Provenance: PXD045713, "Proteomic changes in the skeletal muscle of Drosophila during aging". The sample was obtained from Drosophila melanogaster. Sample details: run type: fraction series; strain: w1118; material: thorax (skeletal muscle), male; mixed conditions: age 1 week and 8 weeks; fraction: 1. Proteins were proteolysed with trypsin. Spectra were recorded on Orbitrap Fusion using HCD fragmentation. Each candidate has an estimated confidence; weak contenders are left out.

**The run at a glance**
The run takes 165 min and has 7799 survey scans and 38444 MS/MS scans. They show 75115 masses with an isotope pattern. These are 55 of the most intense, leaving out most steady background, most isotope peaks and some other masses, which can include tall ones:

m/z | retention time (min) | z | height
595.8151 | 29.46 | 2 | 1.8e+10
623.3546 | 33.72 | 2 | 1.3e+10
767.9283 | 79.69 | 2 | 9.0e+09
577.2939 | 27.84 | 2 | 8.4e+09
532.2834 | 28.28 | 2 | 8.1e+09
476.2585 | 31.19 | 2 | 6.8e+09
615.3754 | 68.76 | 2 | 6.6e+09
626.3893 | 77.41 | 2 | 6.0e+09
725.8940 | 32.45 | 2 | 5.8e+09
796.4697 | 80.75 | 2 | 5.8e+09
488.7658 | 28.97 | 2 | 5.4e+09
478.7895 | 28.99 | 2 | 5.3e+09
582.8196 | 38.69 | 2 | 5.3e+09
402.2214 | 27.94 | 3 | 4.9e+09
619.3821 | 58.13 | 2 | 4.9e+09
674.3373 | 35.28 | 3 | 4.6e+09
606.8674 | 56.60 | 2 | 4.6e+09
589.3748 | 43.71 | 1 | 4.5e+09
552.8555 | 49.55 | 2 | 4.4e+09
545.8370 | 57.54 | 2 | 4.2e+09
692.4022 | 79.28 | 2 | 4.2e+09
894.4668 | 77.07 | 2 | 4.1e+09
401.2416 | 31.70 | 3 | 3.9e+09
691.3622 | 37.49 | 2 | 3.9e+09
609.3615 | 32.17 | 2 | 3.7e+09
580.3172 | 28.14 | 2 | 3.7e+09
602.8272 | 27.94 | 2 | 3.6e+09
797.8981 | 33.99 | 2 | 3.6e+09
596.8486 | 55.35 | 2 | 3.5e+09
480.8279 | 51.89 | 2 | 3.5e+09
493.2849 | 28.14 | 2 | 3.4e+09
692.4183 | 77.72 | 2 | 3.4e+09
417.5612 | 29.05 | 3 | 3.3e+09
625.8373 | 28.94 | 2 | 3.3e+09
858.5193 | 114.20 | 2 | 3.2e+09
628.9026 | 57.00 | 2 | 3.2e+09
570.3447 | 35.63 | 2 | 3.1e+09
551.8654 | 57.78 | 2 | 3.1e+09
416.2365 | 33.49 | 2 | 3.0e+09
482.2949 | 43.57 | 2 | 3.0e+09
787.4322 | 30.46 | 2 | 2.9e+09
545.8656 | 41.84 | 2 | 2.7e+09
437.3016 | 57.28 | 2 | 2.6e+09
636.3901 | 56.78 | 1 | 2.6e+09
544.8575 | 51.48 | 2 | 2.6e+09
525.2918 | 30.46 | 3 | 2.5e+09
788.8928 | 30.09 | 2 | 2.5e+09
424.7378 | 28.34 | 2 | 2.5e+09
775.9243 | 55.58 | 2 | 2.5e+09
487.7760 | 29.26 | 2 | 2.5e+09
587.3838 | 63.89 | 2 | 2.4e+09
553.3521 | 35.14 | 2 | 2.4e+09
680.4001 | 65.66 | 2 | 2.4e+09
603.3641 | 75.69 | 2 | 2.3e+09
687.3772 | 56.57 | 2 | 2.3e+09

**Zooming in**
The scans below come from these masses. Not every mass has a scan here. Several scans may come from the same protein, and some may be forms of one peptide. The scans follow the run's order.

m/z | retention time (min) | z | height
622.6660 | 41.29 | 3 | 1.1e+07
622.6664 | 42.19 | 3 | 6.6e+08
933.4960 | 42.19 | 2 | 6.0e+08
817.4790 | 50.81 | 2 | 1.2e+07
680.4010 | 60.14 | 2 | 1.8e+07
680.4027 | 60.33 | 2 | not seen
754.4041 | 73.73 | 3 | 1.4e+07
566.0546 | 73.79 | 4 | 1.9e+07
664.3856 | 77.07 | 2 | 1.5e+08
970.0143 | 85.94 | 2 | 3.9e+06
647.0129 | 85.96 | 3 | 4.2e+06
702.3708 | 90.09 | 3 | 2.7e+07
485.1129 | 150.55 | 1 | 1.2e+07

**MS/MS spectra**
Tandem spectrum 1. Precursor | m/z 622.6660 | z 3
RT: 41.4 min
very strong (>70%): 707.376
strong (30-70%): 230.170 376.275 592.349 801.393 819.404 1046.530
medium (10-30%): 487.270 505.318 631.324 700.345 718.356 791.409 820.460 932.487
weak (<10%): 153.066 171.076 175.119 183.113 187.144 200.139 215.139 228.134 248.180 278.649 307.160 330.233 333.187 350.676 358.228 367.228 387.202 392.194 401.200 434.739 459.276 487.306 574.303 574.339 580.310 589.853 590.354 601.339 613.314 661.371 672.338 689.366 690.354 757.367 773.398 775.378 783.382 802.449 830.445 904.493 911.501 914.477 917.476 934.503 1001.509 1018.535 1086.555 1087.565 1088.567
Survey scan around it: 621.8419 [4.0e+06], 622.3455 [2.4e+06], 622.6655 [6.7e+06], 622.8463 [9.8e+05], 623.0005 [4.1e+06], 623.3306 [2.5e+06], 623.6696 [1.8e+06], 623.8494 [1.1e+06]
Labelled peaks: {"376.275": "y1+ +K(+229.16)", "505.318": "y2+ +E", "592.349": "y3+ +S", "707.376": "y4+ +D", "820.460": "y5+ +I", "934.503": "y6+ +N", "358.228": "b1+ +(+229.16)-Q", "487.270": "b2+ +E", "574.303": "b3+ +S", "631.324": "b4+ +G", "718.356": "b5+ +S", "819.404": "b6+ +T", "932.487": "b7+ +L", "1046.530": "b8+ +N", "487.306": "y2-H2O+", "574.339": "y3-H2O+", "689.366": "y4-H2O+", "802.449": "y5-H2O+", "917.476": "y6-NH3+", "613.314": "b4-H2O+", "700.345": "b5-H2O+", "801.393": "b6-H2O+", "914.477": "b7-H2O+", "330.233": "a1+", "459.276": "a2+", "791.409": "a6+", "904.493": "a7+", "1018.535": "a8+", "187.144": "TL-CO internal", "200.139": "LN-CO internal", "215.139": "TL internal", "228.134": "LN internal", "230.170": "whole tag"}
Interpretation: (+229.16)-QESGSTLNIDSEK(+229.16) [0.99]

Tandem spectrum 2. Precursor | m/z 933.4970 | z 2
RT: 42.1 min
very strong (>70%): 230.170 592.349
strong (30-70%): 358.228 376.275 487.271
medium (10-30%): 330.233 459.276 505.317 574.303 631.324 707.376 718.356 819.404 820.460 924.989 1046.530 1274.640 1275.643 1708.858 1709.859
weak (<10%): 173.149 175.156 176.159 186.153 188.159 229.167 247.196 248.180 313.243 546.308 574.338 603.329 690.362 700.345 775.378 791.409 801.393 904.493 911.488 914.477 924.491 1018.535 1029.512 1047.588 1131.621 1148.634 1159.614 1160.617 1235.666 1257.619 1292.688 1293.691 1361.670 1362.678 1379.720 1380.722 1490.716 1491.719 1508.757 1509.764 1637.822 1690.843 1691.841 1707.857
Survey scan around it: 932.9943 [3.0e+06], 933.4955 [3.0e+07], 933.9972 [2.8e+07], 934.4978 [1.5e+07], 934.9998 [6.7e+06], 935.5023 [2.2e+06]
The same neutral mass as scan 1, in a different charge state. Recurring here: that scan's b5+, b6+, b8+, y1+, y2+, y3+, y4+ and y5+.
Labelled peaks: {"376.275": "y1+ +K(+229.16)", "505.317": "y2+ +E", "592.349": "y3+ +S", "707.376": "y4+ +D", "820.460": "y5+ +I", "1047.588": "y7+ +LN", "1148.634": "y8+ +T", "1235.666": "y9+ +S", "1292.688": "y10+ +G", "1379.720": "y11+ +S", "690.362": "y11++", "1508.757": "y12+ +E", "358.228": "b1+ +(+229.16)-Q", "487.271": "b2+ +E", "574.303": "b3+ +S", "631.324": "b4+ +G", "718.356": "b5+ +S", "819.404": "b6+ +T", "1046.530": "b8+ +LN", "1159.614": "b9+ +I", "1274.640": "b10+ +D", "1361.670": "b11+ +S", "1490.716": "b12+ +E", "574.338": "y3-H2O+", "700.345": "b5-H2O+", "801.393": "b6-H2O+", "914.477": "b7-H2O+", "1029.512": "b8-NH3+", "1257.619": "b10-NH3+", "330.233": "a1+", "459.276": "a2+", "546.308": "a3+", "603.329": "a4+", "791.409": "a6+", "1018.535": "a8+", "1131.621": "a9+", "924.491": "precursor-H2O++", "924.989": "precursor-NH3++", "230.170": "whole tag", "1160.617": "b9+ isotope", "1275.643": "b10+ isotope", "1293.691": "y10+ isotope", "1362.678": "b11+ isotope", "1380.722": "y11+ isotope", "1491.719": "b12+ isotope", "1509.764": "y12+ isotope"}
Interpretation: (+229.16)-QESGSTLNIDSEK(+229.16) [0.99]

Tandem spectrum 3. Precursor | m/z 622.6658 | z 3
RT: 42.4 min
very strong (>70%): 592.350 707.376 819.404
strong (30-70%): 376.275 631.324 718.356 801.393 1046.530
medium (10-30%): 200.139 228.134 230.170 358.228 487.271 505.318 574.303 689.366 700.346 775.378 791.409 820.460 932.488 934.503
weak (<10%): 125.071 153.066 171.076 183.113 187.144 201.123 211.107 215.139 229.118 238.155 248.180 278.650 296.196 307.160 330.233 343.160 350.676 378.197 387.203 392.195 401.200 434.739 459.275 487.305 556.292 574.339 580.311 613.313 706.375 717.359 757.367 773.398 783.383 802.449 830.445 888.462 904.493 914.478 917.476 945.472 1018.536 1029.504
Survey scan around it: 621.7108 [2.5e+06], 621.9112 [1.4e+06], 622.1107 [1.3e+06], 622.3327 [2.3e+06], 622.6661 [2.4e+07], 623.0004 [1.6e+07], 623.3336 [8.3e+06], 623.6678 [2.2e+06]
Same precursor as scan 1. The peaks in common include that scan's b7+, b8+, y1+, y2+, y3+, y4+, y5+ and y6+.
Labelled peaks: {"376.275": "y1+ +K(+229.16)", "505.318": "y2+ +E", "592.350": "y3+ +S", "707.376": "y4+ +D", "820.460": "y5+ +I", "934.503": "y6+ +N", "358.228": "b1+ +(+229.16)-Q", "487.271": "b2+ +E", "574.303": "b3+ +S", "631.324": "b4+ +G", "718.356": "b5+ +S", "819.404": "b6+ +T", "932.488": "b7+ +L", "1046.530": "b8+ +N", "487.305": "y2-H2O+", "574.339": "y3-H2O+", "689.366": "y4-H2O+", "802.449": "y5-H2O+", "917.476": "y6-NH3+", "556.292": "b3-H2O+", "613.313": "b4-H2O+", "700.346": "b5-H2O+", "801.393": "b6-H2O+", "914.478": "b7-H2O+", "1029.504": "b8-NH3+", "330.233": "a1+", "459.275": "a2+", "791.409": "a6+", "904.493": "a7+", "1018.536": "a8+", "187.144": "TL-CO internal", "200.139": "LN-CO internal", "201.123": "ID-CO internal", "215.139": "TL internal", "228.134": "LN internal", "229.118": "ID internal", "343.160": "NID internal", "230.170": "whole tag"}
Interpretation: (+229.16)-QESGSTLNIDSEK(+229.16) [0.99]

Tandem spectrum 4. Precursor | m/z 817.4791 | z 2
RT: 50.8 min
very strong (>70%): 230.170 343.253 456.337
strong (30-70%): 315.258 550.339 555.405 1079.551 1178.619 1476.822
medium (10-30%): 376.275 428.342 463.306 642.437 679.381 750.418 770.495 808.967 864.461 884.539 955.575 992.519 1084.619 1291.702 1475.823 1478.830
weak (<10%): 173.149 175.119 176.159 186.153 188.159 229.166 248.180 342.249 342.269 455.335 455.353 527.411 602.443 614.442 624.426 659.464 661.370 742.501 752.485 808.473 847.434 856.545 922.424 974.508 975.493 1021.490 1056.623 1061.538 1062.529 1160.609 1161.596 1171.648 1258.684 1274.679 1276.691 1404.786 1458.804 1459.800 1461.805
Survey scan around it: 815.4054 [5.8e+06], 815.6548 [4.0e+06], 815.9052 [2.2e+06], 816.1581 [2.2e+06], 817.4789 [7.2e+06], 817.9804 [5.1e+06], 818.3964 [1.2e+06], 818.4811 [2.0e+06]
Labelled peaks: {"376.275": "y1+ +K(+229.16)", "463.306": "y2+ +S", "550.339": "y3+ +S", "679.381": "y4+ +E", "750.418": "y5+ +A", "864.461": "y6+ +N", "992.519": "y7+ +Q", "1079.551": "y8+ +S", "1178.619": "y9+ +V", "1291.702": "y10+ +I", "343.253": "b1+ +(+229.16)-L", "456.337": "b2+ +I", "555.405": "b3+ +V", "642.437": "b4+ +S", "770.495": "b5+ +Q", "884.539": "b6+ +N", "955.575": "b7+ +A", "1084.619": "b8+ +E", "1171.648": "b9+ +S", "1258.684": "b10+ +S", "661.370": "y4-H2O+", "847.434": "y6-NH3+", "974.508": "y7-H2O+", "975.493": "y7-NH3+", "1061.538": "y8-H2O+", "1062.529": "y8-NH3+", "1160.609": "y9-H2O+", "1161.596": "y9-NH3+", "1274.679": "y10-NH3+", "624.426": "b4-H2O+", "752.485": "b5-H2O+", "315.258": "a1+", "428.342": "a2+", "527.411": "a3+", "614.442": "a4+", "742.501": "a5+", "856.545": "a6+", "1056.623": "a8+", "808.473": "precursor-H2O++", "808.967": "precursor-NH3++", "230.170": "whole tag"}
Interpretation: (+229.16)-LIVSQNAESSK(+229.16) [0.99]

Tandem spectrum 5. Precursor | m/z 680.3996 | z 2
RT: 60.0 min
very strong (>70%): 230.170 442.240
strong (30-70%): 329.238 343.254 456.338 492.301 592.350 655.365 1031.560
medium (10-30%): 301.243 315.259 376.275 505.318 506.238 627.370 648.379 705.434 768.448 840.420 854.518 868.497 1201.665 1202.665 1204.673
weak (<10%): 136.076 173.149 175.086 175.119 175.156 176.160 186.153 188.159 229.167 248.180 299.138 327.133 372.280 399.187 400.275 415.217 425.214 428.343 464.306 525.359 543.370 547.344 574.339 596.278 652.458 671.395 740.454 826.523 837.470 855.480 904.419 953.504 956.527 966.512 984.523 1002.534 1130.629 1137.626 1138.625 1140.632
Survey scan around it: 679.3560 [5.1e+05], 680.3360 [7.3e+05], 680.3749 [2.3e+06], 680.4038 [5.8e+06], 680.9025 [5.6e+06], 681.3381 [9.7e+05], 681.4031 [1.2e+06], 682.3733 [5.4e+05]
Labelled peaks: {"376.275": "y1+ +K(+229.16)", "505.318": "y2+ +E", "592.350": "y3+ +S", "705.434": "y4+ +I", "868.497": "y5+ +Y", "1031.560": "y6+ +Y", "329.238": "b1+ +(+229.16)-V", "492.301": "b2+ +Y", "655.365": "b3+ +Y", "768.448": "b4+ +I", "855.480": "b5+ +S", "984.523": "b6+ +E", "574.339": "y3-H2O+", "837.470": "b5-H2O+", "966.512": "b6-H2O+", "301.243": "a1+", "464.306": "a2+", "627.370": "a3+", "740.454": "a4+", "956.527": "a6+", "671.395": "precursor-H2O++", "136.076": "imm. Y", "230.170": "whole tag"}
Interpretation: (+229.16)-VYYISEK(+229.16) [0.99]

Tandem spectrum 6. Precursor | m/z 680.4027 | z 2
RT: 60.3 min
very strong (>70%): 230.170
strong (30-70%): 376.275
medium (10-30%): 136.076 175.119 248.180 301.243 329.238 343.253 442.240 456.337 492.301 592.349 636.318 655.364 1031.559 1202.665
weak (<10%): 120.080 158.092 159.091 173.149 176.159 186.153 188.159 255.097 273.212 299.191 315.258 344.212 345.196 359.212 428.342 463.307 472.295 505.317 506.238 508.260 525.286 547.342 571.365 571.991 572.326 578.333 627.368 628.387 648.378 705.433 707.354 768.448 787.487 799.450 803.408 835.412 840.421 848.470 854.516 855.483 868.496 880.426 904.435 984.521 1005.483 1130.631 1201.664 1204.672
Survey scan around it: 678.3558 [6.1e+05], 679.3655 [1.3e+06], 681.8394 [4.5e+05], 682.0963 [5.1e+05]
Same precursor as scan 5 and at about the same time. The peaks in common include scan 5's b5+, b6+, y1+, y2+, y3+, y4+, y5+ and y6+.
Labelled peaks: {"376.275": "y1+ +K(+229.16)", "505.317": "y2+ +E", "592.349": "y3+ +S", "705.433": "y4+ +I", "868.496": "y5+ +Y", "1031.559": "y6+ +Y", "329.238": "b1+ +(+229.16)-V", "492.301": "b2+ +Y", "655.364": "b3+ +Y", "768.448": "b4+ +I", "855.483": "b5+ +S", "984.521": "b6+ +E", "344.212": "y4-H2O++", "301.243": "a1+", "627.368": "a3+", "136.076": "imm. Y", "230.170": "whole tag"}
Interpretation: (+229.16)-VYYISEK(+229.16) [0.90]

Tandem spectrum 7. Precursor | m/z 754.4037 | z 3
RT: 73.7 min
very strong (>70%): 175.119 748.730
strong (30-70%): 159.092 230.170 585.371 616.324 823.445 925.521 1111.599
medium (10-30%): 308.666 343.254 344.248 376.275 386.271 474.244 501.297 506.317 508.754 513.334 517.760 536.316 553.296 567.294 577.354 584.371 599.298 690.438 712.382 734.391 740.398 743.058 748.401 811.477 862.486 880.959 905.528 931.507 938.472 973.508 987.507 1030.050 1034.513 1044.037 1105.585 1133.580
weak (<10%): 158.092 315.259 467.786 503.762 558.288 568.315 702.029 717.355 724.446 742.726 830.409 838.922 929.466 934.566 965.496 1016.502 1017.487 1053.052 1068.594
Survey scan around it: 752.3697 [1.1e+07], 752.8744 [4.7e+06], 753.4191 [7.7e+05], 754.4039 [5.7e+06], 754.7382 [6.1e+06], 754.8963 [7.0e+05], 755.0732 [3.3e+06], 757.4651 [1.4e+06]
Labelled peaks: {"175.119": "y1+ +R", "585.371": "y5+", "823.445": "y14++", "880.959": "y15++ +D", "938.472": "y16++ +D", "386.271": "b1+ +(+229.16)-R", "501.297": "b2+ +D", "616.324": "b3+ +D", "308.666": "b3++", "474.244": "b6++ +LMS", "1034.513": "b7+ +S", "517.760": "b7++", "1133.580": "b8+ +V", "567.294": "b8++", "717.355": "b10++ +WN", "838.922": "b12++ +SR", "987.507": "b15++ +PTV", "158.092": "y1-NH3+", "724.446": "y6-NH3+", "811.477": "y7-NH3+", "925.521": "y8-NH3+", "1111.599": "y9-NH3+", "599.298": "b3-NH3+", "712.382": "b4-NH3+", "929.466": "b6-H2O+", "1016.502": "b7-H2O+", "1017.487": "b7-NH3+", "508.754": "b7-H2O++", "558.288": "b8-H2O++", "830.409": "b12-NH3++", "1105.585": "a8+", "748.401": "precursor-H2O+++", "748.730": "precursor-NH3+++", "159.092": "imm. W", "230.170": "whole tag"}
Interpretation: (+229.16)-RDDLMSSVWNSRPTVLR [0.99]

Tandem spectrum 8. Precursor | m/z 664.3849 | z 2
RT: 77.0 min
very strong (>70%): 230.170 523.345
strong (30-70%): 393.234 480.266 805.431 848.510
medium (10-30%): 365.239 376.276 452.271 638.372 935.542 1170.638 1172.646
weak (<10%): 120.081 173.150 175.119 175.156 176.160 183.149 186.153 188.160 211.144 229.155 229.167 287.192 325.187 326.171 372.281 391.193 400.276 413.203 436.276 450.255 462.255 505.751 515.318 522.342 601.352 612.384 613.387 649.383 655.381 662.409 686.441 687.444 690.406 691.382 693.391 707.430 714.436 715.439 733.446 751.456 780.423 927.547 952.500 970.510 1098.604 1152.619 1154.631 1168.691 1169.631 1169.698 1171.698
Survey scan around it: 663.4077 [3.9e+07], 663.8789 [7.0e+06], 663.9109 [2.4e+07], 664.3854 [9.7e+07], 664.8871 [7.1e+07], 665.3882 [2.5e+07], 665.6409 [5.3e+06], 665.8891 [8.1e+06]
Labelled peaks: {"376.276": "y1+ +K(+229.16)", "523.345": "y2+ +F", "638.372": "y3+ +D", "751.456": "y4+ +L", "848.510": "y5+ +P", "935.542": "y6+ +S", "393.234": "b1+ +(+229.16)-Y", "480.266": "b2+ +S", "690.406": "b4+ +PL", "805.431": "b5+ +D", "952.500": "b6+ +F", "733.446": "y4-H2O+", "462.255": "b2-H2O+", "365.239": "a1+", "452.271": "a2+", "662.409": "a4+", "655.381": "precursor-H2O++", "183.149": "PL-CO internal", "211.144": "PL internal", "326.171": "PLD internal", "413.203": "SPLD internal", "120.081": "imm. F", "230.170": "whole tag"}
Interpretation: (+229.16)-YSPLDFK(+229.16) [0.99]

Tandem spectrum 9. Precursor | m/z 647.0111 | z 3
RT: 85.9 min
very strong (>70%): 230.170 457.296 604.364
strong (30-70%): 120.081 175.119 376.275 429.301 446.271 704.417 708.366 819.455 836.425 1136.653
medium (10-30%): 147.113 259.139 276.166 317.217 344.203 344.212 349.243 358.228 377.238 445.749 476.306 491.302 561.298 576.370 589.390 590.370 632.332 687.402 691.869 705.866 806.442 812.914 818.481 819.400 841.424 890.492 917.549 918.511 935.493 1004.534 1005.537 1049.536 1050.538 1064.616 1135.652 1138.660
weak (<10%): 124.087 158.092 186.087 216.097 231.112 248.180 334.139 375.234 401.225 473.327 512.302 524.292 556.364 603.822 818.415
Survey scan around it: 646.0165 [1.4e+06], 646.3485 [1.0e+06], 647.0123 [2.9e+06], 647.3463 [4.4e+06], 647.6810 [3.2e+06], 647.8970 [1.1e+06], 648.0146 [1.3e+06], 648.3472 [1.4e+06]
Labelled peaks: {"175.119": "y1+ +R", "276.166": "y2+ +T", "375.234": "y3+ +V", "446.271": "y4+ +A", "561.298": "y5+ +D", "708.366": "y6+ +F", "836.425": "y7+ +Q", "935.493": "y8+ +V", "1049.536": "y9+ +N", "344.212": "b2+ +(+229.16)-GG", "457.296": "b3+ +I", "604.364": "b4+ +F", "819.455": "b6+ +TN", "890.492": "b7+ +A", "1004.534": "b8+ +N", "158.092": "y1-NH3+", "259.139": "y2-NH3+", "818.415": "y7-H2O+", "819.400": "y7-NH3+", "687.402": "b5-H2O+", "429.301": "a3+", "576.370": "a4+", "186.087": "NA internal", "216.097": "TN internal", "334.139": "FDA internal", "120.081": "imm. F", "230.170": "whole tag", "1005.537": "b8+ isotope", "1050.538": "y9+ isotope"}
Interpretation: (+229.16)-GGIFTNANVQFDAVTR [0.99]

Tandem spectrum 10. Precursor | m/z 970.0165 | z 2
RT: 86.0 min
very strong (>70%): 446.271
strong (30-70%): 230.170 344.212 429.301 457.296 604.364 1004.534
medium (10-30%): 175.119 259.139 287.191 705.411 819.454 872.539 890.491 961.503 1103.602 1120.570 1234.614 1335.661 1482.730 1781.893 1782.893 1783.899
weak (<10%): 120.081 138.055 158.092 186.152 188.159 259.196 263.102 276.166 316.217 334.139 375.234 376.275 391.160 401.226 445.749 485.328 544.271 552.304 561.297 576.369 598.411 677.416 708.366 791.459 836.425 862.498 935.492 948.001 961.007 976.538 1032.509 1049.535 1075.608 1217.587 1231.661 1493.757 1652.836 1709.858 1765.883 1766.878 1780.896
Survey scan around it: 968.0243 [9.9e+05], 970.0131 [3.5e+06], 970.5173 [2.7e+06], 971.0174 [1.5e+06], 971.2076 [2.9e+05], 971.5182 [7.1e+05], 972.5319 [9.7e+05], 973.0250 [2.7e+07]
The same neutral mass as scan 9, in a different charge state and at about the same time. The peaks in common include that scan's y2+, y3+, y4+, y5+, y6+, y7+, y8+ and y9+.
Labelled peaks: {"175.119": "y1+ +R", "276.166": "y2+ +T", "375.234": "y3+ +V", "446.271": "y4+ +A", "561.297": "y5+ +D", "708.366": "y6+ +F", "836.425": "y7+ +Q", "935.492": "y8+ +V", "1049.535": "y9+ +N", "1120.570": "y10+ +A", "1234.614": "y11+ +N", "1335.661": "y12+ +T", "1482.730": "y13+ +F", "1652.836": "y15+ +GI", "287.191": "b1+ +(+229.16)-G", "344.212": "b2+ +G", "457.296": "b3+ +I", "604.364": "b4+ +F", "705.411": "b5+ +T", "819.454": "b6+ +N", "890.491": "b7+ +A", "1004.534": "b8+ +N", "1103.602": "b9+ +V", "1231.661": "b10+ +Q", "1493.757": "b12+ +FD", "158.092": "y1-NH3+", "259.139": "y2-NH3+", "544.271": "y5-NH3+", "1032.509": "y9-NH3+", "1217.587": "y11-NH3+", "259.196": "a1+", "316.217": "a2+", "429.301": "a3+", "576.369": "a4+", "677.416": "a5+", "791.459": "a6+", "862.498": "a7+", "976.538": "a8+", "1075.608": "a9+", "961.007": "precursor-H2O++", "961.503": "precursor-NH3++", "263.102": "FD internal", "334.139": "FDA internal", "391.160": "QFD internal", "120.081": "imm. F", "230.170": "whole tag"}
Interpretation: (+229.16)-GGIFTNANVQFDAVTR [0.99]

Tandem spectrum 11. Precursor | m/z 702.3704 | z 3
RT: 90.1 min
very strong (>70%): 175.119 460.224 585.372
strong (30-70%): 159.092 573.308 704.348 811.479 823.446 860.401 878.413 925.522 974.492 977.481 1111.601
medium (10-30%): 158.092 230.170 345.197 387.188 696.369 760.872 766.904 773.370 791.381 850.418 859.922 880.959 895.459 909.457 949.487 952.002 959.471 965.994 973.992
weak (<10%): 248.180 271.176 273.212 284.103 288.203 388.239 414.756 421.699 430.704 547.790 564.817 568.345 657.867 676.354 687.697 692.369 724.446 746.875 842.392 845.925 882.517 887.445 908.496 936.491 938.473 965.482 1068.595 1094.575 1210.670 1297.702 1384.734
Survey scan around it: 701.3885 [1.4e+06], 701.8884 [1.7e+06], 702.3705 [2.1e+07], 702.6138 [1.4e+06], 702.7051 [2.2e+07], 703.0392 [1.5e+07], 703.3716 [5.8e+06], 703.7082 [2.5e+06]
Compared with scan 7, the neutral mass is about 156.10 Da lighter. The peaks in common include that scan's y1+, y5+, y14++ and y15++. Moved by the same mass, divided by the ion's charge: that scan's b2+ to 345.197 (b1+ here), b3+ to 460.224 (b2+ here), b7+ to 878.413 (b6+ here), b8+ to 977.481 (b7+ here), b12++ to 760.872 (b11++ here).
Labelled peaks: {"175.119": "y1+ +R", "288.203": "y2+ +L", "585.372": "y5+ +PTV", "414.756": "y7++ +SR", "564.817": "y9++ +WN", "657.867": "y11++ +SV", "766.904": "y13++ +MS", "823.446": "y14++ +L", "880.959": "y15++ +D", "345.197": "b1+ +(+229.16)-D", "460.224": "b2+ +D", "573.308": "b3+ +L", "704.348": "b4+ +M", "791.381": "b5+ +S", "878.413": "b6+ +S", "977.481": "b7+ +V", "760.872": "b11++", "859.922": "b13++ +PT", "909.457": "b14++ +V", "965.994": "b15++ +L", "158.092": "y1-NH3+", "271.176": "y2-NH3+", "568.345": "y5-NH3+", "724.446": "y6-NH3+", "811.479": "y7-NH3+", "925.522": "y8-NH3+", "1111.601": "y9-NH3+", "1210.670": "y10-NH3+", "1297.702": "y11-NH3+", "1384.734": "y12-NH3+", "773.370": "b5-H2O+", "860.401": "b6-H2O+", "959.471": "b7-H2O+", "676.354": "a4+", "850.418": "a6+", "949.487": "a7+", "696.369": "precursor-H2O+++", "159.092": "imm. W", "230.170": "whole tag"}
Interpretation: (+229.16)-DDLMSSVWNSRPTVLR [0.99]

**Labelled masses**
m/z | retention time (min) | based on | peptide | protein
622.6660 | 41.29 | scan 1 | (+229.16)-QESGSTLNIDSEK(+229.16) | l(2)efl
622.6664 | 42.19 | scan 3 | (+229.16)-QESGSTLNIDSEK(+229.16) | l(2)efl
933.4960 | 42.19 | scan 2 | (+229.16)-QESGSTLNIDSEK(+229.16) | l(2)efl
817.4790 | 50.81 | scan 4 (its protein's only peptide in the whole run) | (+229.16)-LIVSQNAESSK(+229.16) | IP12247p (Q9VX70) (rests on one peptide)
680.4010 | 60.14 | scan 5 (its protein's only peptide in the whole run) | (+229.16)-VYYISEK(+229.16) | mTTF (rests on one peptide)
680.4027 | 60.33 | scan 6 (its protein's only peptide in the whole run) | (+229.16)-VYYISEK(+229.16) | mTTF (rests on one peptide)
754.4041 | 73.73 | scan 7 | (+229.16)-RDDLMSSVWNSRPTVLR | l(2)efl
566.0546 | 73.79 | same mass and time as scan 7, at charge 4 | (+229.16)-RDDLMSSVWNSRPTVLR | l(2)efl
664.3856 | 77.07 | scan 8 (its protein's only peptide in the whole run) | (+229.16)-YSPLDFK(+229.16) | Uncharacterized protein, isoform D (Q86BI9) (rests on one peptide)
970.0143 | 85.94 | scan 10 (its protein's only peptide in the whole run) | (+229.16)-GGIFTNANVQFDAVTR | mRpS2 (rests on one peptide)
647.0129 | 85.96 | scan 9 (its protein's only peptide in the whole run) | (+229.16)-GGIFTNANVQFDAVTR | mRpS2 (rests on one peptide)
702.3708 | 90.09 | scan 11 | (+229.16)-DDLMSSVWNSRPTVLR | l(2)efl
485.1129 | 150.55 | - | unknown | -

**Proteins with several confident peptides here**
- Scans 1, 2, 3, 7 and 11: 3 peptides of Protein lethal(2)essential for life (l(2)efl, P82147). These scans cover residues 35-51 and 66-78 of its 187 residues.